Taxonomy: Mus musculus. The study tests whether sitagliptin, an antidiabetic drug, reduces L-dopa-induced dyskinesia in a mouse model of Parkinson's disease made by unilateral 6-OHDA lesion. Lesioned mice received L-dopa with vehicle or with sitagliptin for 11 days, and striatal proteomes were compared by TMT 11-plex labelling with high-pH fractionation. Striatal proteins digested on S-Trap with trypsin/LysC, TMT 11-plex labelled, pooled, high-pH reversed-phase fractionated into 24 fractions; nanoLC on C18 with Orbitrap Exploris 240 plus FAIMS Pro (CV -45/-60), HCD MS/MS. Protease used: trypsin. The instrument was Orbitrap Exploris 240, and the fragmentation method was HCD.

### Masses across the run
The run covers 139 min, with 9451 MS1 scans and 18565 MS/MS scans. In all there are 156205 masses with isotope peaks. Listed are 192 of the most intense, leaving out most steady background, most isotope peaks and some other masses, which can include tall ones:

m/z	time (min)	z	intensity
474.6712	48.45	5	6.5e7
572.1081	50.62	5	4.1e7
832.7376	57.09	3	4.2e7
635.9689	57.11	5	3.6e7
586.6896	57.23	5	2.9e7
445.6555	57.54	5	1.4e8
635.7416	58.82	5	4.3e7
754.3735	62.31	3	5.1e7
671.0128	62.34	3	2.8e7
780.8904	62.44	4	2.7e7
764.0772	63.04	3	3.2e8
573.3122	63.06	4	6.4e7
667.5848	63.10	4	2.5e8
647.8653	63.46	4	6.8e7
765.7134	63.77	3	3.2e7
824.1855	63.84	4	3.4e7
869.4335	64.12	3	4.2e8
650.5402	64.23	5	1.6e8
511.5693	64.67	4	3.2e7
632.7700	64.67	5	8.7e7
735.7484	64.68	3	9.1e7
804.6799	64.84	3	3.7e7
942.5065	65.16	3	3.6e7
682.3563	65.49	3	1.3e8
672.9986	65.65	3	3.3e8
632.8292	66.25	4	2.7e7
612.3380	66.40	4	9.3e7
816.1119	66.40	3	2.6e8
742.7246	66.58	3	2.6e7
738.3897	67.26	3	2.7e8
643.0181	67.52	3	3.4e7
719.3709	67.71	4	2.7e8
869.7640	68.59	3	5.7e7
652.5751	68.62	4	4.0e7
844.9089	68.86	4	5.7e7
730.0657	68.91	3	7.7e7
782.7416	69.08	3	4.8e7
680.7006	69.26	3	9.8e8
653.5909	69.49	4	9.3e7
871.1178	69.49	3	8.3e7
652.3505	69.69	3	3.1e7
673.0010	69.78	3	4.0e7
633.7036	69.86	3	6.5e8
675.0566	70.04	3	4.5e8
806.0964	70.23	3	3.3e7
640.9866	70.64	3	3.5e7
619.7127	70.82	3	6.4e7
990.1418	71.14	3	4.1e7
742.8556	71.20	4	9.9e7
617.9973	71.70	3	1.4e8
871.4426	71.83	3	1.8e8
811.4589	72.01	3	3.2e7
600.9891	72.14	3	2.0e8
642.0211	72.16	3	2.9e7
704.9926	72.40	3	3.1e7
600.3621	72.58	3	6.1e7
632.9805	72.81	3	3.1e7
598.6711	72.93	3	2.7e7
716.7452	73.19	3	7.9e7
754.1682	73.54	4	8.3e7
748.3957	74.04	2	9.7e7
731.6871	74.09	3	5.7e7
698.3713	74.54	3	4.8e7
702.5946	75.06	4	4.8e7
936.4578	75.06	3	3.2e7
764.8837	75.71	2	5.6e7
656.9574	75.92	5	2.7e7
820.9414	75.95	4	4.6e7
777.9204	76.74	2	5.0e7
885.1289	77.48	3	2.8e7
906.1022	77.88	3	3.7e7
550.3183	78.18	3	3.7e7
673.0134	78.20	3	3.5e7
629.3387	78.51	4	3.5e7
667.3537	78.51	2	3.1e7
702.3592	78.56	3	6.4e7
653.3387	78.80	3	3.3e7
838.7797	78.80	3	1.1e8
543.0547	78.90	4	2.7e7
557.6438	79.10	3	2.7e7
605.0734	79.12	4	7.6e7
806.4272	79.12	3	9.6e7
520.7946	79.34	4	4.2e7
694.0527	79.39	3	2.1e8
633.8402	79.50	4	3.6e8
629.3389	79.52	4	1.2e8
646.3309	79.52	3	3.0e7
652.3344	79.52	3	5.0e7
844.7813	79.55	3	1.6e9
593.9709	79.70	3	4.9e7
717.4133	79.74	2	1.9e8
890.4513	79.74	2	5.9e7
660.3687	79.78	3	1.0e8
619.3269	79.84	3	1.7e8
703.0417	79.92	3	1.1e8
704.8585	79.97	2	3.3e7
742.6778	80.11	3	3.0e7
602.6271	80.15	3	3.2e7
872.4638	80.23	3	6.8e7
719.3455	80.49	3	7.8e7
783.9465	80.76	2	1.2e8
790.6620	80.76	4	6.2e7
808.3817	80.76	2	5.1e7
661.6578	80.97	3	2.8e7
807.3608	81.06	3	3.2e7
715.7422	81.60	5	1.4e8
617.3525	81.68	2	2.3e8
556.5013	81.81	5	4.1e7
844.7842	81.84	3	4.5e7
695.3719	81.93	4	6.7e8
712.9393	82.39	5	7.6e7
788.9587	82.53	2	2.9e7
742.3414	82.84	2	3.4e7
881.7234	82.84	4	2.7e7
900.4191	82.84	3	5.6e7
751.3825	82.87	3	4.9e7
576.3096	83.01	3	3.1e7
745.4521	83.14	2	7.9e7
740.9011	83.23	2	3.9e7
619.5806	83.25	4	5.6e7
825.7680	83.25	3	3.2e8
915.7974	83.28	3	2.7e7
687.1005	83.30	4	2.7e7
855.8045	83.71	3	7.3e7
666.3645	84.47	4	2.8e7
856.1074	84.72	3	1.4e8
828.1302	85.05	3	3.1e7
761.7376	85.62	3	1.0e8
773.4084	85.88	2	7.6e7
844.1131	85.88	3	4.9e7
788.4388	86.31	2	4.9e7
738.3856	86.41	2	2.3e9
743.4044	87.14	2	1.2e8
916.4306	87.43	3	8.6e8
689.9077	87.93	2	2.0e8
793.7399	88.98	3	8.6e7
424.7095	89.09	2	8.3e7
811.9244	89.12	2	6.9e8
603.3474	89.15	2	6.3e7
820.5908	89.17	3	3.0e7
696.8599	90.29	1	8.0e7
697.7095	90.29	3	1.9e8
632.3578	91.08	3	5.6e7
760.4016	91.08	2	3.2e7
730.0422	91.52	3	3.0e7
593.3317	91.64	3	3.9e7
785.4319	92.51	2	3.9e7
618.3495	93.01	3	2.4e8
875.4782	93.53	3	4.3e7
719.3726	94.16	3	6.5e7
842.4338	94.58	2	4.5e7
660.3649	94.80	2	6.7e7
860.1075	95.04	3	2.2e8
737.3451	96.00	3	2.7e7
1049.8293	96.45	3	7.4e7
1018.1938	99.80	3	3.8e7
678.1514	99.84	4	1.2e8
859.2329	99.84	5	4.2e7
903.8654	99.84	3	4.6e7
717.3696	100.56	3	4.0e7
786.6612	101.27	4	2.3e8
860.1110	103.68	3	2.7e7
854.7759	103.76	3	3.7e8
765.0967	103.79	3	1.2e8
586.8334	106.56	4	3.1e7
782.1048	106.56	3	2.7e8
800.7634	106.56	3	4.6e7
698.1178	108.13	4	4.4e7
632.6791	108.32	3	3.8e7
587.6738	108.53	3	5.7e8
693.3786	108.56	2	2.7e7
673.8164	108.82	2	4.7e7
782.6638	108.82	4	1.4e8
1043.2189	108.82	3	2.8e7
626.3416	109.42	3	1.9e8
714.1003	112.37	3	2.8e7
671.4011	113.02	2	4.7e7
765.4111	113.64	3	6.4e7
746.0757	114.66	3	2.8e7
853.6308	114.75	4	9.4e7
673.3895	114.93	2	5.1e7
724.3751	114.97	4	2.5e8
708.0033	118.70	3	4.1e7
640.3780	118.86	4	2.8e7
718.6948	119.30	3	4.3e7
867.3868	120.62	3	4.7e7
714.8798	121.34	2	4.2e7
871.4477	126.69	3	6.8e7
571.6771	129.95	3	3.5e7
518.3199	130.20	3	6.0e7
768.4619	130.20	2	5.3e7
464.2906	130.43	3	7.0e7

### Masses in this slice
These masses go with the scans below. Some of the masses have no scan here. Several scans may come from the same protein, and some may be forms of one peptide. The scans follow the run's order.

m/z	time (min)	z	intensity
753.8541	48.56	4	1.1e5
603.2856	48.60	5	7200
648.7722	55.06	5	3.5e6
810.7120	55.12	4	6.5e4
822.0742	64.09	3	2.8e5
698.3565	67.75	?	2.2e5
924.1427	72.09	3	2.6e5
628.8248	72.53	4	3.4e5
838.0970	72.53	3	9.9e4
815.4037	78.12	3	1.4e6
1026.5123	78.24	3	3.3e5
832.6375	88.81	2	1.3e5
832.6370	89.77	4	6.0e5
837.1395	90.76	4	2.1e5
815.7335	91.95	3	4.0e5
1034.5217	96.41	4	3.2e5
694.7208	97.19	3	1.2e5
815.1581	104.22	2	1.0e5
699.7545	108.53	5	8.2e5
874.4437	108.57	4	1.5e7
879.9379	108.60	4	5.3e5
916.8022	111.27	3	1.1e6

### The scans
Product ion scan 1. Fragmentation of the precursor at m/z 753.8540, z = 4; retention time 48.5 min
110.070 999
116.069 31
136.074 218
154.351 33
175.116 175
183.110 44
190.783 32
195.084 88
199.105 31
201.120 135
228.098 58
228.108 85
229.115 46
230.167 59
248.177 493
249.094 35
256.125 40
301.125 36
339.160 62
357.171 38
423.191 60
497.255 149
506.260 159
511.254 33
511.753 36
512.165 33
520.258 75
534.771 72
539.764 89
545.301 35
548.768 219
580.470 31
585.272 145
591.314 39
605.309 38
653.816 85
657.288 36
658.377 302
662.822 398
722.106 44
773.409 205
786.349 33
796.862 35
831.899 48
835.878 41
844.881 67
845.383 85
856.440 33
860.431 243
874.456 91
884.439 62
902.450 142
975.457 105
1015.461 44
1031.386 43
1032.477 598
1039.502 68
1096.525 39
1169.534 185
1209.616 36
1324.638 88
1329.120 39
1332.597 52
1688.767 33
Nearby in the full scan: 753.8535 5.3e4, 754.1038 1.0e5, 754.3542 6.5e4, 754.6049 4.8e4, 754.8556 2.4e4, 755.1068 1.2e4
Peak annotations:
110.070 → H immonium
1032.477 → y9
662.822 → b10^2+
658.377 → y5
860.431 → y7
548.768 → b8^2+
136.074 → Y immonium
773.409 → b5
1169.534 → y10
175.116 → y1
585.272 → y10^2+
902.450 → b6
201.120 → IS internal
975.457 → y8
874.456 → a6
539.764 → b8-H2O^2+
195.084 → HG internal
1324.638 → b10
653.816 → b10-H2O^2+
845.383 → y15^2+ isotope
520.258 → b7^2+
1039.502 → b7
844.881 → y15^2+
884.439 → b6-H2O
423.191 → HGID internal
230.167 → tag ion
1332.597 → y11
831.899 → b14-H2O^2+
229.115 → ID internal
1015.461 → y9-NH3
183.110 → IS-H2O internal
835.878 → y15-H2O^2+
256.125 → PTG internal
1096.525 → b8
357.171 → DLQ internal
605.309 → b9^2+
301.125 → YH internal
1209.616 → b9
511.753 → b7-H2O^2+ isotope
657.288 → PTGTYH internal
511.254 → b7-H2O^2+
1688.767 → y15
199.105 → PT internal
Top candidate: (tmt)-EVISDEHGIDPTGTYHGDSDLQLER
Confidence: confident
Next best: none found

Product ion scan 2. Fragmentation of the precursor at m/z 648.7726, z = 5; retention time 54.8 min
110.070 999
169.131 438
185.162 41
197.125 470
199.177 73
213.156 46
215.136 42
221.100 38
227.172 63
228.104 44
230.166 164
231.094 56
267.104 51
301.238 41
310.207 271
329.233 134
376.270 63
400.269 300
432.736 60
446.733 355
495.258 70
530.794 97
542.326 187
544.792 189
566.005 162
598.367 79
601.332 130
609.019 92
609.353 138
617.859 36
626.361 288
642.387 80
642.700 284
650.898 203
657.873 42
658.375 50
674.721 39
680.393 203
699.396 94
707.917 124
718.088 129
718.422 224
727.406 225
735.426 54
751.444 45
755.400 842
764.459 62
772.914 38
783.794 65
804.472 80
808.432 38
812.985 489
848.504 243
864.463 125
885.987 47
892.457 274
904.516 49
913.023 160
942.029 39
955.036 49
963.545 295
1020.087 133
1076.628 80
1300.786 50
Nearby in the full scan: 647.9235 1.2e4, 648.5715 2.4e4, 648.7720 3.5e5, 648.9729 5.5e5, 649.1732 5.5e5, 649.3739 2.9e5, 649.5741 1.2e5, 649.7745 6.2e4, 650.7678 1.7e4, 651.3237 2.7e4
Peak annotations:
110.070 → H immonium
755.400 → b5
812.985 → y10^2+
197.125 → PV internal
169.131 → PV-CO internal
446.733 → b6^2+
400.269 → b2
963.545 → y13^2+
626.361 → b4
642.700 → y13^3+
892.457 → b6
310.207 → PVL internal
848.504 → y11^2+
727.406 → a5
718.422 → y15^3+ isotope
650.898 → y7^2+
680.393 → y14^3+
544.792 → b8^2+
542.326 → y10^3+
230.166 → tag ion
566.005 → y11^3+
913.023 → y12^2+
609.353 → y12^3+ isotope
329.233 → b1
1020.087 → y14^2+
601.332 → b9^2+
718.088 → y15^3+
864.463 → a6
707.917 → y8^2+
699.396 → b11-H2O^2+
609.019 → y12^3+
642.387 → y7-NH3^2+
1076.628 → y15^2+
804.472 → y10-NH3^2+
598.367 → a4
199.177 → LL-CO internal
495.258 → b7^2+
227.172 → LL internal
376.270 → y1
764.459 → y9^2+
231.094 → TE internal
267.104 → EH internal
658.375 → b10^2+ isotope
1300.786 → y7
904.516 → y12-NH3^2+
955.036 → y13-NH3^2+
213.156 → VL internal
657.873 → b10^2+
215.136 → LT internal
301.238 → a1
185.162 → VL-CO internal
772.914 → b12^2+
808.432 → b13^2+
Top candidate: (tmt)-VAPEEHPVLLTEAPLNPK(tmt)ANREK(tmt)
Confidence: confident
Next best: none found

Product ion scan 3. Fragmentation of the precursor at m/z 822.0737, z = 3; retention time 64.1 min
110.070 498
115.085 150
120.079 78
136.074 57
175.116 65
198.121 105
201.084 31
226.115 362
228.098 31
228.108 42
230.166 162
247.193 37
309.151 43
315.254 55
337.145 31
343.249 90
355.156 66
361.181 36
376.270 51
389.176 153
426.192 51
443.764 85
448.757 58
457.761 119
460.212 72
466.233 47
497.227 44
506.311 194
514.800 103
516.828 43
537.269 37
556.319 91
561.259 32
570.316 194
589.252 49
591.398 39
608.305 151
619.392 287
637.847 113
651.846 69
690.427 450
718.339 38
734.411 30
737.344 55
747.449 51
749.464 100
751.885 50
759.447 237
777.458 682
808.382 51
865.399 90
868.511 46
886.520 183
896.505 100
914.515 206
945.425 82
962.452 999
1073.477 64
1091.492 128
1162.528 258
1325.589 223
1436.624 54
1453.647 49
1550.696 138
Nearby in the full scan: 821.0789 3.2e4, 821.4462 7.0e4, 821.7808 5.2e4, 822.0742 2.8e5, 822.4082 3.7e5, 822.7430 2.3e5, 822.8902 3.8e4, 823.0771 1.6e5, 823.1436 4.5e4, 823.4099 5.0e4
Peak annotations:
962.452 → y10
777.458 → b5
110.070 → H immonium
690.427 → b4
226.115 → PQ internal
619.392 → b3
1162.528 → y12
759.447 → b5-H2O
1325.589 → y13
914.515 → b6
570.316 → b8^2+
506.311 → b2
886.520 → a6
230.166 → tag ion
389.176 → PQY internal
608.305 → y6
1550.696 → y15
1091.492 → y11
457.761 → b6^2+
198.121 → PQ-CO internal
896.505 → b6-H2O
749.464 → a5
865.399 → y9
343.249 → b1
945.425 → y10-NH3
120.079 → F immonium
460.212 → PQYA internal
651.846 → b9^2+
355.156 → AEPG internal
175.116 → y1
1073.477 → y11-H2O
448.757 → b6-H2O^2+
136.074 → Y immonium
737.344 → y7
315.254 → a1
1436.624 → y14-NH3
808.382 → y8
426.192 → PGAEA internal
751.885 → b11^2+
1453.647 → y14
589.252 → PQYAE internal
466.233 → y4
497.227 → PGAEAA internal
591.398 → a3
537.269 → y5
201.084 → AE internal
Top candidate: (tmt)-LYLASHPQYAEPGAEAAFSGR
Confidence: confident
Next best: none found

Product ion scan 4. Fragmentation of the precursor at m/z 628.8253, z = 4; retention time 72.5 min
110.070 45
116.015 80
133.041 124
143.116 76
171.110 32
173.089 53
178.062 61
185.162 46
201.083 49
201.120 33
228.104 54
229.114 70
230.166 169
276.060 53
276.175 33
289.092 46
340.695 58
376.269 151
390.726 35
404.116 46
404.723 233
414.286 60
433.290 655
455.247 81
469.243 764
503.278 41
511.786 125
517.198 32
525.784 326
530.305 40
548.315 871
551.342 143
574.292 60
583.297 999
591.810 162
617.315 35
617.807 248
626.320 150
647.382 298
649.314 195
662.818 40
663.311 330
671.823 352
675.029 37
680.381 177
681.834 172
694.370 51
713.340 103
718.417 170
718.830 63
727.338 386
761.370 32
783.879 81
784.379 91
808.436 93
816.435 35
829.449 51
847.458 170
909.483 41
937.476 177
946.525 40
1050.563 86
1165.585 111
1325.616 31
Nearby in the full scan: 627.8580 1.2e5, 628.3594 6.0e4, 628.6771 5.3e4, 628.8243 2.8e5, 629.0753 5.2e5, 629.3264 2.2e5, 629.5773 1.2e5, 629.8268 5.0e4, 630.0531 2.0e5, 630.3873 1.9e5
Peak annotations:
583.297 → b8^2+
548.315 → y3
469.243 → b6^2+
433.290 → y2
727.338 → b10^2+
663.311 → b9^2+
525.784 → b7^2+
647.382 → y4
404.723 → b5^2+
937.476 → b6
680.381 → b4
718.417 → y5
847.458 → y6
230.166 → tag ion
376.269 → y1
551.342 → b3
133.041 → C(cam) immonium
1165.585 → b8
808.436 → b5
784.379 → b11^2+ isotope
1050.563 → b7
783.879 → b11^2+
143.116 → AV-CO internal
229.114 → ID internal
718.830 → b10-NH3^2+
414.286 → b2
574.292 → b8-H2O^2+
340.695 → b4^2+
173.089 → EA-CO internal
276.060 → DC(cam) internal
829.449 → y6-H2O
201.083 → EA internal
404.116 → DC(cam)Q internal
289.092 → C(cam)Q internal
110.070 → H immonium
909.483 → a6
530.305 → y3-H2O
946.525 → y7
201.120 → ID-CO internal
276.175 → b3^2+
517.198 → IDC(cam)Q internal
171.110 → AV internal
1325.616 → b9
Top candidate: (tmt)-ALHEQEIDC(cam)QLVEAVDGK(tmt)
Confidence: confident
Next best: none found

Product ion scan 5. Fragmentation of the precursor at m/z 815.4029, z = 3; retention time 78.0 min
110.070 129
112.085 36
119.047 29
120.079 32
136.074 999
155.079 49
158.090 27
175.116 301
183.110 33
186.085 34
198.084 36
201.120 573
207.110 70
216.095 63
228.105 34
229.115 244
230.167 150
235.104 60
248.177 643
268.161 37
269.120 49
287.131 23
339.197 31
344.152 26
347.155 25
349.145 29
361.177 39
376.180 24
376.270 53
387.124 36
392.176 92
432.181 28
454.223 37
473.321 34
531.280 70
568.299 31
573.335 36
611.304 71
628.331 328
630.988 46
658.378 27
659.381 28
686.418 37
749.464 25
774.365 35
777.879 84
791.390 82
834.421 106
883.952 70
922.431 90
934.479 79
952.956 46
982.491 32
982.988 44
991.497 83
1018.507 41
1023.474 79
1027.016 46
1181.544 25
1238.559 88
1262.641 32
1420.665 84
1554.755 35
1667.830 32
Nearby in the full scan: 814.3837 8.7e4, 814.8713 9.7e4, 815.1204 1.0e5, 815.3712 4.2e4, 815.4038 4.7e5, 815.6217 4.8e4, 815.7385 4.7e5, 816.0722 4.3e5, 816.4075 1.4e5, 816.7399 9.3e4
Peak annotations:
136.074 → Y immonium
628.331 → y6
175.116 → y1
230.167 → tag ion
922.431 → y8
1238.559 → y12
1420.665 → y14-H2O
791.390 → y7
1023.474 → y9
611.304 → y6-NH3
531.280 → y5
216.095 → GGT internal
269.120 → ANT-H2O internal
361.177 → y3
454.223 → PGIAD internal
268.161 → PGI internal
112.085 → R-NH3 immonium
198.084 → GGT-H2O internal
774.365 → y7-NH3
339.197 → PGIA internal
349.145 → YAN internal
158.090 → y1-NH3
344.152 → y3-NH3
1181.544 → y11
287.131 → ANT internal
Top candidate: (tmt)-DLYANTVLSGGTTMYPGIADR
Confidence: possible
Next best: (tmt)-DLYANTVLSGGTTMYPGLADR (possible)

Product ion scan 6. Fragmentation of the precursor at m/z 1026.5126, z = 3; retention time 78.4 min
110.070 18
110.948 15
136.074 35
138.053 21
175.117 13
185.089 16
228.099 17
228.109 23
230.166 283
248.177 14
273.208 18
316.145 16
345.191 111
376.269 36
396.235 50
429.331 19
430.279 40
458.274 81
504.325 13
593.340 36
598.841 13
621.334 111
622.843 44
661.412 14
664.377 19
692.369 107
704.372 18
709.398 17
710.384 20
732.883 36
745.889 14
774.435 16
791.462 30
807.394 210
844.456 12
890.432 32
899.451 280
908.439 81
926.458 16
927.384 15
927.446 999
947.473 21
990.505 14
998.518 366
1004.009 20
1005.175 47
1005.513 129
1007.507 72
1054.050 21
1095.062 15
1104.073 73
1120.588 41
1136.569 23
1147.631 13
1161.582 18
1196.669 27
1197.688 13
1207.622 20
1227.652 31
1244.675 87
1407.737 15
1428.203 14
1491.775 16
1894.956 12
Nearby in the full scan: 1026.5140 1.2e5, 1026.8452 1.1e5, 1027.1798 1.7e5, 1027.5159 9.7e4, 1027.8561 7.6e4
Peak annotations:
927.446 → y15-NH3^2+
230.166 → tag ion
807.394 → b5
1005.513 → parent-CH4SO^3+ isotope
621.334 → b3
345.191 → b1
692.369 → b4
1244.675 → y9
908.439 → b6
458.274 → b2
1007.507 → b7
396.235 → y4^2+
1005.175 → parent-CH4SO^3+
622.843 → y9^2+
1120.588 → b8
430.279 → a2
593.340 → a3
376.269 → y1
136.074 → Y immonium
890.432 → b6-H2O
1227.652 → y9-NH3
791.462 → y4
1207.622 → b9
664.377 → a4
704.372 → y10^2+
774.435 → y4-NH3
316.145 → N(deam)TV internal
1407.737 → y10
504.325 → y2
1147.631 → y8
Top candidate: (tmt)-DLYAN(deam)TVLSGGTTM(ox)YPGIADRMQK(tmt)
Confidence: possible
Next best: (tmt)-DLYAN(deam)TVLSGGTTM(ox)YPGLADRMQK(tmt) (possible)

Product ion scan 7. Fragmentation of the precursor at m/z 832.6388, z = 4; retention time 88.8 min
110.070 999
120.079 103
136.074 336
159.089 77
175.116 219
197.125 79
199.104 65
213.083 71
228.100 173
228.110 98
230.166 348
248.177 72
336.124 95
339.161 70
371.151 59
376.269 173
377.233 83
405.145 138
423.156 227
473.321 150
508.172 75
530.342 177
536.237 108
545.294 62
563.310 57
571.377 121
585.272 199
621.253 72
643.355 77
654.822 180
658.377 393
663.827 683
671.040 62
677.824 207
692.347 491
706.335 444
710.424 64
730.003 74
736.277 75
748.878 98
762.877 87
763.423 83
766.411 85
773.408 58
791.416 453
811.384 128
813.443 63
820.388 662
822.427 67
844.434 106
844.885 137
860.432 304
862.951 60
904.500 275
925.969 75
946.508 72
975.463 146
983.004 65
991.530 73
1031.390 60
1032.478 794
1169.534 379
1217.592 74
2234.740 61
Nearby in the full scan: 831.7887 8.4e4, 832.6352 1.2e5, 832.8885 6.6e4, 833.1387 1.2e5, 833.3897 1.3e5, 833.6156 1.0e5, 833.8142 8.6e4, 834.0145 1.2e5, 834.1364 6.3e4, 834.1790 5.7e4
Relative to scan 1, the neutral mass is about 315.14 Da heavier. Shared peaks include scan 1's y1, y5, y7, y8, y9, y10, y10^2+ and y15^2+. Shifted by that mass, divided by the ion's charge: that scan's b6 to 1217.592 (b8 here), b7^2+ to 677.824 (b9^2+ here), b8^2+ to 706.335 (b10^2+ here), b9^2+ to 762.877 (b11^2+ here), b10^2+ to 820.388 (b12^2+ here).
Peak annotations:
110.070 → H immonium
1032.478 → y9
820.388 → b12^2+
692.347 → b3
791.416 → b4
706.335 → b10^2+
658.377 → y5
1169.534 → y10
230.166 → tag ion
136.074 → Y immonium
860.432 → y7
904.500 → b5
175.116 → y1
677.824 → b9^2+
585.272 → y10^2+
975.463 → y8
844.885 → y15^2+
811.384 → b12-H2O^2+
120.079 → F immonium
762.877 → b11^2+
377.233 → b1
763.423 → a4
159.089 → W immonium
1217.592 → b8
991.530 → b6
213.083 → DP internal
199.104 → PT internal
545.294 → y4
371.151 → DPTG internal
773.408 → y6
563.310 → b2
Top candidate: (tmt)-FWEVISD(-h2o)EHGIDPTGTYHGDSDLQLER
Confidence: possible
Next best: (tmt)-FWEVISDE(-h2o)HGIDPTGTYHGDSDLQLER (unlikely); (tmt)-FWEVIS(-h2o)DEHGIDPTGTYHGDSDLQLER (unlikely)

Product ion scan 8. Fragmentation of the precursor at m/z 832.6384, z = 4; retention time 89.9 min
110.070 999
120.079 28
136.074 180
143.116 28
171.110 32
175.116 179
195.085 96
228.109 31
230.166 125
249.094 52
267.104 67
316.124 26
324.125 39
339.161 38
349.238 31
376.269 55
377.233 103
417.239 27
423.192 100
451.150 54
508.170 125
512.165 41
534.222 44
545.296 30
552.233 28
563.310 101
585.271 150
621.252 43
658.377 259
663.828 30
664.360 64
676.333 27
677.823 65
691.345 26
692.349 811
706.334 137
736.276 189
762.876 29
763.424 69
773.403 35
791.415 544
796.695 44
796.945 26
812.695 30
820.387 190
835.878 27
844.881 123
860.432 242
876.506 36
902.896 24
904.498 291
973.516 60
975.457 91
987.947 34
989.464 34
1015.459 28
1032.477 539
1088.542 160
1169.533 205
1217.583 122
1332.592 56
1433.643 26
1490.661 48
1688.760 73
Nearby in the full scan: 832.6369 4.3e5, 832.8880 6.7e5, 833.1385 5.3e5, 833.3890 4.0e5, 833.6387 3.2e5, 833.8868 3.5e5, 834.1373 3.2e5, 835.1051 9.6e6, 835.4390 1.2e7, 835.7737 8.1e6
Relative to scan 1, this peptide measures about 315.14 Da heavier. The peaks in common include that scan's y7, y8, y9, y10, y10^2+, y11, y15 and y15^2+. Moved by the same mass, divided by the ion's charge: scan 1's b5 to 1088.542 (b7 here), b6 to 1217.583 (b8 here), b7^2+ to 677.823 (b9^2+ here), b8^2+ to 706.334 (b10^2+ here), b9^2+ to 762.876 (b11^2+ here).
Peak annotations:
110.070 → H immonium
692.349 → b3
791.415 → b4
1032.477 → y9
904.498 → b5
658.377 → y5
860.432 → y7
1169.533 → y10
820.387 → b12^2+
136.074 → Y immonium
175.116 → y1
1088.542 → b7
585.271 → y10^2+
706.334 → b10^2+
230.166 → tag ion
844.881 → y15^2+
1217.583 → b8
377.233 → b1
563.310 → b2
423.192 → HGID internal
195.085 → HG internal
975.457 → y8
1688.760 → y15
763.424 → a4
267.104 → EH internal
677.823 → b9^2+
664.360 → a3
973.516 → b6
1332.592 → y11
451.150 → S(-h2o)DEH internal
249.094 → EH-H2O internal
1490.661 → y13
324.125 → EHG internal
876.506 → a5
773.403 → y6
989.464 → b16-H2O^2+
171.110 → GI internal
349.238 → a1
545.296 → y4
762.876 → b11^2+
120.079 → F immonium
1015.459 → y9-NH3
143.116 → GI-CO internal
417.239 → y3
835.878 → y15-H2O^2+
1433.643 → y12
316.124 → WE internal
Top candidate: (tmt)-FWEVIS(-h2o)DEHGIDPTGTYHGDSDLQLER
Confidence: likely
Next best: (tmt)-FWEVISD(-h2o)EHGIDPTGTYHGDSDLQLER (unlikely)

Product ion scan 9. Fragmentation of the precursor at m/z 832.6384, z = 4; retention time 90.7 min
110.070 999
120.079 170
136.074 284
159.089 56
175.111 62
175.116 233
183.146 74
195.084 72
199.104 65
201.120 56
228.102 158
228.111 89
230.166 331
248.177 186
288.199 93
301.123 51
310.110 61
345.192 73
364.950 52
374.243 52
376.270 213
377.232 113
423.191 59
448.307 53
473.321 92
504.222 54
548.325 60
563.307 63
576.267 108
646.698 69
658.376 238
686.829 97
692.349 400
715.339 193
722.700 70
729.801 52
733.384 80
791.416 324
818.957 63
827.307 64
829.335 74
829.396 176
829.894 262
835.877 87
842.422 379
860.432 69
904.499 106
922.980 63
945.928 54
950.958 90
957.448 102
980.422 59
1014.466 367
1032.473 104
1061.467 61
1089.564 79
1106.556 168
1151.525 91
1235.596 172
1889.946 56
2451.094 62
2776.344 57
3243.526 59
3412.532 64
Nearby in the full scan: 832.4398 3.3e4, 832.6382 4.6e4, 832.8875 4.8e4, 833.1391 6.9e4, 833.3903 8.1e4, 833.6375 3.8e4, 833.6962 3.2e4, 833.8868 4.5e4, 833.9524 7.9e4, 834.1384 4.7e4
Peak annotations:
110.070 → H immonium
692.349 → b3
842.422 → y7
1014.466 → y9
230.166 → tag ion
791.416 → b4
136.074 → Y immonium
829.894 → b12^2+ isotope
658.376 → y5
175.116 → y1
715.339 → b10^2+
829.396 → b12^2+
1235.596 → b8
120.079 → F immonium
1106.556 → b7
377.232 → b1
576.267 → y10^2+
904.499 → b5
957.448 → y8
686.829 → b9^2+
1151.525 → y10
835.877 → y15^2+
195.084 → HG internal
199.104 → PT internal
563.307 → b2
310.110 → HGD internal
423.191 → HGID internal
159.089 → W immonium
201.120 → IS internal
301.123 → YH internal
Top candidate: (tmt)-FWEVISDEHGIDPTGTYHGDS(-h2o)DLQLER
Confidence: possible
Next best: (tmt)-FWEVISDEHGIDPTGTYHGDSD(-h2o)LQLER (unlikely); (tmt)-FWEVISDEHGIDPTGTYHGD(-h2o)SDLQLER (unlikely)

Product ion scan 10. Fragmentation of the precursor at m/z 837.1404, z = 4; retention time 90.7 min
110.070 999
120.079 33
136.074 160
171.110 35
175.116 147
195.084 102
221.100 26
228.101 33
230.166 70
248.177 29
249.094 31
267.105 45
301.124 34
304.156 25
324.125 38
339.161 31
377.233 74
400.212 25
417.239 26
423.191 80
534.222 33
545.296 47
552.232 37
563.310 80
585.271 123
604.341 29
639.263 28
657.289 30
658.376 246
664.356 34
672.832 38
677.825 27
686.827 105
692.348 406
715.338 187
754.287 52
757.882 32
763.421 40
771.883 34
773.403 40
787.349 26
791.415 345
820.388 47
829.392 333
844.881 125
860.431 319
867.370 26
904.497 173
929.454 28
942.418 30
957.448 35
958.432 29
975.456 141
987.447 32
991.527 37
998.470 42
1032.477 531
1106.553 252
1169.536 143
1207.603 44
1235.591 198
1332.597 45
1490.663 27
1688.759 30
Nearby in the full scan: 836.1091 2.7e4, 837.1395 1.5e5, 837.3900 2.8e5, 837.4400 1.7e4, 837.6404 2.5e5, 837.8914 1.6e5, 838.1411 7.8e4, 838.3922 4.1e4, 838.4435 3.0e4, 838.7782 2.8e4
Against scan 1, the neutral mass is about 333.15 Da heavier. The peaks in common include scan 1's y7, y8, y9, y10, y10^2+, y11, y15 and y15^2+. Moved by the same mass, divided by the ion's charge: scan 1's b5 to 1106.553 (b7 here), b6 to 1235.591 (b8 here), b7^2+ to 686.827 (b9^2+ here), b8^2+ to 715.338 (b10^2+ here), b9^2+ to 771.883 (b11^2+ here).
Peak annotations:
110.070 → H immonium
1032.477 → y9
692.348 → b3
791.415 → b4
829.392 → b12^2+
860.431 → y7
1106.553 → b7
658.376 → y5
1235.591 → b8
715.338 → b10^2+
904.497 → b5
136.074 → Y immonium
175.116 → y1
1169.536 → y10
975.456 → y8
844.881 → y15^2+
585.271 → y10^2+
686.827 → b9^2+
195.084 → HG internal
423.191 → HGID internal
563.310 → b2
377.233 → b1
230.166 → tag ion
545.296 → y4
820.388 → b12-H2O^2+
1332.597 → y11
267.105 → EH internal
1207.603 → a8
998.470 → b16-H2O^2+
763.421 → a4
773.403 → y6
324.125 → EHG internal
991.527 → b6
171.110 → GI internal
957.448 → y8-H2O
301.124 → YH internal
771.883 → b11^2+
664.356 → a3
120.079 → F immonium
987.447 → y18^2+
249.094 → EH-H2O internal
1688.759 → y15
657.289 → PTGTYH internal
958.432 → y8-NH3
677.825 → b9-H2O^2+
1490.663 → y13
417.239 → y3
787.349 → y14-H2O^2+
400.212 → y3-NH3
304.156 → y2
Top candidate: (tmt)-FWEVISDEHGIDPTGTYHGDSDLQLER
Confidence: confident
Next best: none found

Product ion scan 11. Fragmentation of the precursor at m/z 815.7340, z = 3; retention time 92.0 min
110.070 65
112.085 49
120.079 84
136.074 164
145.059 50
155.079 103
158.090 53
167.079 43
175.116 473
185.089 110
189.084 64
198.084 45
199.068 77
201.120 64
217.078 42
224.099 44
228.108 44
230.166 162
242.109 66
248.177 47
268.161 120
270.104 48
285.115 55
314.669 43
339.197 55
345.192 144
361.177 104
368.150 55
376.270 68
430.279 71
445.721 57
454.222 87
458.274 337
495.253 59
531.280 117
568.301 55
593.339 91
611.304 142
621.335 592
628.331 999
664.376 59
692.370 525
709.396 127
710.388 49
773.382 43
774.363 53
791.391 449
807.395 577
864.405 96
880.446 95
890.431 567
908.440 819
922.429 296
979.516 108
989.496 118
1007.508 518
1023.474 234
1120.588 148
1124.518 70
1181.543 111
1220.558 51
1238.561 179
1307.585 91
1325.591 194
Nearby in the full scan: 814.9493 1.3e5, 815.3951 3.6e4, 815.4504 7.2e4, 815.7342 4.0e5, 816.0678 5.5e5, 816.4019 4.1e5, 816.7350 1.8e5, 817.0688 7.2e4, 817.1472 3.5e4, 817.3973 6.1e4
Peak annotations:
628.331 → y6
908.440 → b6
621.335 → b3
807.395 → b5
890.431 → b6-H2O
692.370 → b4
1007.508 → b7
175.116 → y1
791.391 → y7
458.274 → b2
922.429 → y8
1023.474 → y9
1325.591 → y13
1238.561 → y12
136.074 → Y immonium
230.166 → tag ion
1120.588 → b8
345.192 → b1
611.304 → y6-NH3
268.161 → PGI internal
989.496 → b7-H2O
531.280 → y5
1181.543 → y11
979.516 → a7
361.177 → y3
155.079 → PG internal
880.446 → a6
593.339 → a3
1307.585 → y13-H2O
454.222 → PGIAD internal
199.068 → N(deam)T-H2O internal
430.279 → a2
1124.518 → y10
189.084 → N(deam)T-CO internal
201.120 → TV internal
664.376 → a4
339.197 → PGIA internal
774.363 → y7-NH3
158.090 → y1-NH3
1220.558 → y12-H2O
145.059 → SG internal
112.085 → R-NH3 immonium
773.382 → y7-H2O
314.669 → y6^2+
217.078 → N(deam)T internal
Top candidate: (tmt)-DLYAN(deam)TVLSGGTTMYPGIADR
Confidence: possible
Next best: (tmt)-DLYAN(deam)TVLSGGTTMYPGLADR (possible)

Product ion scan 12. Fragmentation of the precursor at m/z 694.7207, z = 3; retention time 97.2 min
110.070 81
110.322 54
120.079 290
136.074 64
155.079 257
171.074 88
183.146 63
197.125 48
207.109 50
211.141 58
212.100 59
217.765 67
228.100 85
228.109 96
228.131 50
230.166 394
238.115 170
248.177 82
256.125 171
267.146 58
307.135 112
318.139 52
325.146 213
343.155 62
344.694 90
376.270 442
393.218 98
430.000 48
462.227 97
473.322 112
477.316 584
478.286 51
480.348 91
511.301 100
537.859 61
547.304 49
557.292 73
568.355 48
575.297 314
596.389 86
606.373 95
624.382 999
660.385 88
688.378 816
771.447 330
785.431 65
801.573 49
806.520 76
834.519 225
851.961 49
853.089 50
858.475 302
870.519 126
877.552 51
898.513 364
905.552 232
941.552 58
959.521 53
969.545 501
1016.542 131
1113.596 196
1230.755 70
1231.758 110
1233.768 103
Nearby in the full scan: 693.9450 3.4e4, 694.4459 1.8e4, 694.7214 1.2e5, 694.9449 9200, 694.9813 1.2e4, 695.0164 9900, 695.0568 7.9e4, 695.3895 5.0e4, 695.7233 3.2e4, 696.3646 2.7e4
Peak annotations:
624.382 → y3
688.378 → b4
477.316 → y2
969.545 → b7
376.270 → y1
230.166 → tag ion
898.513 → b6
771.447 → y4
575.297 → b3
858.475 → y5
120.079 → F immonium
155.079 → PG internal
905.552 → b7-CH4SO
834.519 → b6-CH4SO
1113.596 → y8
256.125 → PGT internal
238.115 → PGT-H2O internal
1016.542 → y7
870.519 → a6
511.301 → b3-CH4SO
606.373 → y3-H2O
660.385 → a4
557.292 → b3-H2O
785.431 → b5
183.146 → LP-CO internal
343.155 → PGTS internal
941.552 → a7
211.141 → LP internal
959.521 → y6
547.304 → a3
Top candidate: (tmt)-PM(ox)TLPLAPGTSFFTK(tmt)
Confidence: probable
Next best: none found

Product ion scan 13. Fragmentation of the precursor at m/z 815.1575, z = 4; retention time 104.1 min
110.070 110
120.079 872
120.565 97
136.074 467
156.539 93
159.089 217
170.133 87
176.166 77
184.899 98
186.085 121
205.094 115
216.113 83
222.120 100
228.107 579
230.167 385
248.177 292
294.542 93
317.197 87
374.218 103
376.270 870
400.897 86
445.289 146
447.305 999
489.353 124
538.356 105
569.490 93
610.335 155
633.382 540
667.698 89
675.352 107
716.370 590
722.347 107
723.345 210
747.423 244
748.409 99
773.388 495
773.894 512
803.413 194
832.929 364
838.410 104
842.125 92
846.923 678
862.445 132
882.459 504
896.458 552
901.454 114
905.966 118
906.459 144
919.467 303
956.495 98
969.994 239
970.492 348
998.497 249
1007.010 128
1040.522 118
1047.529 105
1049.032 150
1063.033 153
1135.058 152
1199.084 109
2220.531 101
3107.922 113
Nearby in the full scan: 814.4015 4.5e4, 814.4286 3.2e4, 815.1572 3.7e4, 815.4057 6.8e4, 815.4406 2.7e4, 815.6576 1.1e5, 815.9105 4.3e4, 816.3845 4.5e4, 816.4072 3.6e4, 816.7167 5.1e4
Peak annotations:
447.305 → y2
120.079 → F immonium
376.270 → y1
846.923 → b13^2+
716.370 → b11^2+
896.458 → b14^2+
633.382 → y3
773.894 → b12^2+ isotope
773.388 → b12^2+
230.167 → tag ion
970.492 → b15^2+ isotope
919.467 → y6
998.497 → b16^2+
747.423 → y4
969.994 → b15^2+
159.089 → W immonium
803.413 → b6
610.335 → b9^2+
862.445 → y5
186.085 → GQ internal
205.094 → FG internal
675.352 → b5
1047.529 → y8
838.410 → b13-NH3^2+
374.218 → b2
317.197 → b1
Top candidate: (tmt)-SGPFGQIFRPDNFVFGQSGAGN(deam)NWAK(tmt)
Confidence: likely
Next best: (tmt)-SGPFGQIFRPDNFVFGQSGAGNN(deam)WAK(tmt) (unlikely)

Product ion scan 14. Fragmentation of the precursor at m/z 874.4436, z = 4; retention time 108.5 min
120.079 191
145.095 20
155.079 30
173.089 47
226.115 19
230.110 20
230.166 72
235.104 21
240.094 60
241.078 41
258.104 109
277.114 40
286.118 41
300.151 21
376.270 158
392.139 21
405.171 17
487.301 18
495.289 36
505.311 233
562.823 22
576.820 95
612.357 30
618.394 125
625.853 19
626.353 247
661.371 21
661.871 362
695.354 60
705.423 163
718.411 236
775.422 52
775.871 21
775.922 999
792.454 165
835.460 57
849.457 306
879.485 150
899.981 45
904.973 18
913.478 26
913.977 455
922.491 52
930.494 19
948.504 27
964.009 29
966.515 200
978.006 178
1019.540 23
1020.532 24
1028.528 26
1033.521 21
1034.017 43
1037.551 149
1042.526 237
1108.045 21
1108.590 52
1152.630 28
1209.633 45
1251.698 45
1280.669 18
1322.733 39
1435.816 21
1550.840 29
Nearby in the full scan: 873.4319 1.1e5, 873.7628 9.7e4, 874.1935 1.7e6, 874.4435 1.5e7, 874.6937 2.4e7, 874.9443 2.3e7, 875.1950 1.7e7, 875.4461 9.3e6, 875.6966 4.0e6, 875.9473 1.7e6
Peak annotations:
775.922 → b9^2+
913.977 → b11^2+
661.871 → b7^2+
849.457 → b10^2+
626.353 → b6^2+
1042.526 → b13^2+
718.411 → b8^2+
505.311 → y2
966.515 → y7
120.079 → F immonium
978.006 → b12^2+
792.454 → y5
705.423 → y4
376.270 → y1
879.485 → y6
1037.551 → y8
618.394 → y3
258.104 → EQ internal
576.820 → b5^2+
230.166 → tag ion
240.094 → EQ-H2O internal
1108.590 → y9
775.422 → y5-NH3
173.089 → AT internal
1251.698 → b6
1209.633 → y10
1034.017 → b13-NH3^2+
277.114 → FE internal
1322.733 → b7
495.289 → b4^2+
155.079 → AT-H2O internal
1550.840 → b9
1152.630 → b5
948.504 → y7-H2O
1020.532 → y8-NH3
1019.540 → y8-H2O
300.151 → ALD internal
1435.816 → b8
1108.045 → b14^2+
1033.521 → b13-H2O^2+
392.139 → DFE internal
230.110 → AAS internal
145.095 → AT-CO internal
904.973 → b11-H2O^2+
487.301 → y2-H2O
1280.669 → y11
405.171 → FEQ internal
Top candidate: (tmt)-EK(tmt)LC(cam)YVALDFEQEMATAASSSSLEK(tmt)
Confidence: probable
Next best: none found

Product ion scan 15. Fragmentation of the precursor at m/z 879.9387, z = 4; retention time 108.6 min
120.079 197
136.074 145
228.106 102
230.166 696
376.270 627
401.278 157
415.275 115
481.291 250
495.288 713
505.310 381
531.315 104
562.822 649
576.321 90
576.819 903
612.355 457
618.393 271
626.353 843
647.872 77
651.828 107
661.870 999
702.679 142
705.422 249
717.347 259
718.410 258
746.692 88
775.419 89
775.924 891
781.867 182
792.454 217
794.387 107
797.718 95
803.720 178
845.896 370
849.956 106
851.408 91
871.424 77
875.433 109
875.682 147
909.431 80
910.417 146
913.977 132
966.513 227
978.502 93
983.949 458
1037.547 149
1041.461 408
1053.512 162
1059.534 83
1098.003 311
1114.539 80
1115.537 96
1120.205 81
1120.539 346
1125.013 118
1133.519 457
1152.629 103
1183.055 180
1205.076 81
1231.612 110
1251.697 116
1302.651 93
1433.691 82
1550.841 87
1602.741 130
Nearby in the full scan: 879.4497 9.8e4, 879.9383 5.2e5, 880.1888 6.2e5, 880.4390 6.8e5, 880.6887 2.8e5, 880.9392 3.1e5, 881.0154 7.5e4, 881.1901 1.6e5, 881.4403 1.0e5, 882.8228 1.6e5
Peak annotations: nothing assigned
Top candidate: no confident match

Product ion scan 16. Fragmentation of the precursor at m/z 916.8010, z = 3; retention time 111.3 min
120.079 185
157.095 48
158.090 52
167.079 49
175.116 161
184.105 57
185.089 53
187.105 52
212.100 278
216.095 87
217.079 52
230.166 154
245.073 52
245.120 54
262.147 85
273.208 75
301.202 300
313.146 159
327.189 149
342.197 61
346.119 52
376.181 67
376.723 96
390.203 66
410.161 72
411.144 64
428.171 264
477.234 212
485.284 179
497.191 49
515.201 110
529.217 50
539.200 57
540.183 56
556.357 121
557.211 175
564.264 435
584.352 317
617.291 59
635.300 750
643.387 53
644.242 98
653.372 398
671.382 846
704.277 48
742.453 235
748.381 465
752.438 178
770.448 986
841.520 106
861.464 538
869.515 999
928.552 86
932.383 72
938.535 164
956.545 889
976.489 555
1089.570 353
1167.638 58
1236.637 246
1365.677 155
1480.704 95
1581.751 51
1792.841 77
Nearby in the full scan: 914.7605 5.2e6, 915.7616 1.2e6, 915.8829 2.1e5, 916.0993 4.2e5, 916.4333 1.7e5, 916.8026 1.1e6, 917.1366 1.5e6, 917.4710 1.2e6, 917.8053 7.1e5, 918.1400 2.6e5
Peak annotations:
869.515 → b7
770.448 → b6
956.545 → b8
671.382 → b5
635.300 → y6
976.489 → y9
861.464 → y8
748.381 → y7
564.264 → y5
653.372 → b5-H2O
1089.570 → y10
584.352 → b4
301.202 → b1
212.100 → PN internal
428.171 → PNTD internal
1236.637 → y11
742.453 → a6
477.234 → y4
120.079 → F immonium
485.284 → b3
752.438 → b6-H2O
557.211 → PNTDE internal
938.535 → b8-H2O
175.116 → y1
313.146 → PNT internal
1365.677 → y12
230.166 → tag ion
556.357 → a4
841.520 → a7
1480.704 → y13
216.095 → NT internal
928.552 → a8
262.147 → y2
1792.841 → y16
273.208 → a1
376.181 → FLD internal
390.203 → y3
342.197 → LDL internal
617.291 → y6-H2O
1167.638 → b10
184.105 → PN-CO internal
245.120 → y2-NH3
643.387 → a5
185.089 → PS internal
217.079 → TD internal
158.090 → y1-NH3
346.119 → TDE internal
245.073 → DE internal
187.105 → SV internal
1581.751 → y14
167.079 → PS-H2O internal
157.095 → PS-CO internal
704.277 → PNTDEF internal
Top candidate: (tmt)-APSVSVVSPNTDEFLDLLASSQSR
Confidence: confident
Next best: none found

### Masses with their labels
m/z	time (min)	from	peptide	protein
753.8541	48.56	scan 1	(tmt)-EVISDEHGIDPTGTYHGDSDLQLER	Tubb4a (or a close relative)
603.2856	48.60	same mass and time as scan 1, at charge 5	(tmt)-EVISDEHGIDPTGTYHGDSDLQLER	Tubb4a (or a close relative)
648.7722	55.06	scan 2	(tmt)-VAPEEHPVLLTEAPLNPK(tmt)ANREK(tmt)	Actg1 (or a close relative)
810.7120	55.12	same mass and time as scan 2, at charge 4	(tmt)-VAPEEHPVLLTEAPLNPK(tmt)ANREK(tmt)	Actg1 (or a close relative)
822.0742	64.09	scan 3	(tmt)-LYLASHPQYAEPGAEAAFSGR	Sh2b1
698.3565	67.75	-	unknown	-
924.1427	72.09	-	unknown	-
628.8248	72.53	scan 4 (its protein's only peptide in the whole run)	(tmt)-ALHEQEIDC(cam)QLVEAVDGK(tmt)	Colgalt1 (rests on one peptide)
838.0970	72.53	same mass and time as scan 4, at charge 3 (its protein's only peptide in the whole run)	(tmt)-ALHEQEIDC(cam)QLVEAVDGK(tmt)	Colgalt1 (rests on one peptide)
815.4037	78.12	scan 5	(tmt)-DLYANTVLSGGTTMYPGIADR (I or L uncertain)	Actg1 (or a close relative)
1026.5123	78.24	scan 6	(tmt)-DLYAN(deam)TVLSGGTTM(ox)YPGIADRMQK(tmt) (I or L uncertain)	Actg1 (or a close relative)
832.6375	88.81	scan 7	(tmt)-FWEVISD(-h2o)EHGIDPTGTYHGDSDLQLER (site uncertain)	Tubb4a (or a close relative)
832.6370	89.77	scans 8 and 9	(tmt)-FWEVIS(-h2o)DEHGIDPTGTYHGDSDLQLER (site uncertain)	Tubb4a (or a close relative)
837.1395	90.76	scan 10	(tmt)-FWEVISDEHGIDPTGTYHGDSDLQLER	Tubb4a (or a close relative)
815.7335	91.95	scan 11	(tmt)-DLYAN(deam)TVLSGGTTMYPGIADR (I or L uncertain)	Actg1 (or a close relative)
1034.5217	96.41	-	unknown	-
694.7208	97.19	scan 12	(tmt)-PM(ox)TLPLAPGTSFFTK(tmt)	Sh2b1
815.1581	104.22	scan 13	(tmt)-SGPFGQIFRPDNFVFGQSGAGN(deam)NWAK(tmt) (site uncertain)	Tubb4a (or a close relative)
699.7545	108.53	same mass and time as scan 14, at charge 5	(tmt)-EK(tmt)LC(cam)YVALDFEQEMATAASSSSLEK(tmt)	Actg1 (or a close relative)
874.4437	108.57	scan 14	(tmt)-EK(tmt)LC(cam)YVALDFEQEMATAASSSSLEK(tmt)	Actg1 (or a close relative)
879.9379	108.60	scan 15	unknown	-
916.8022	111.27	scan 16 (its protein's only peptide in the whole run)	(tmt)-APSVSVVSPNTDEFLDLLASSQSR	Gpsm2 (rests on one peptide)

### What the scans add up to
- Scans 1, 7, 8, 9, 10 and 13: 3 peptides of Tubulin beta-4A chain (Tubb4a, Q9D6F9). These scans cover residues 20-46 and 78-103 of its 444 residues. Each could also come from a close relative.
- Scans 2, 5, 6, 11 and 14: 4 peptides of Actin, cytoplasmic 2 (Actg1, P63260). These scans cover residues 96-118, 214-238 and 292-315 of its 375 residues. Each could also come from a close relative.
- Scans 3 and 12: 2 peptides of SH2B adapter protein 1 (Sh2b1, Q91ZM2). These scans cover residues 47-67 and 387-401 of its 756 residues.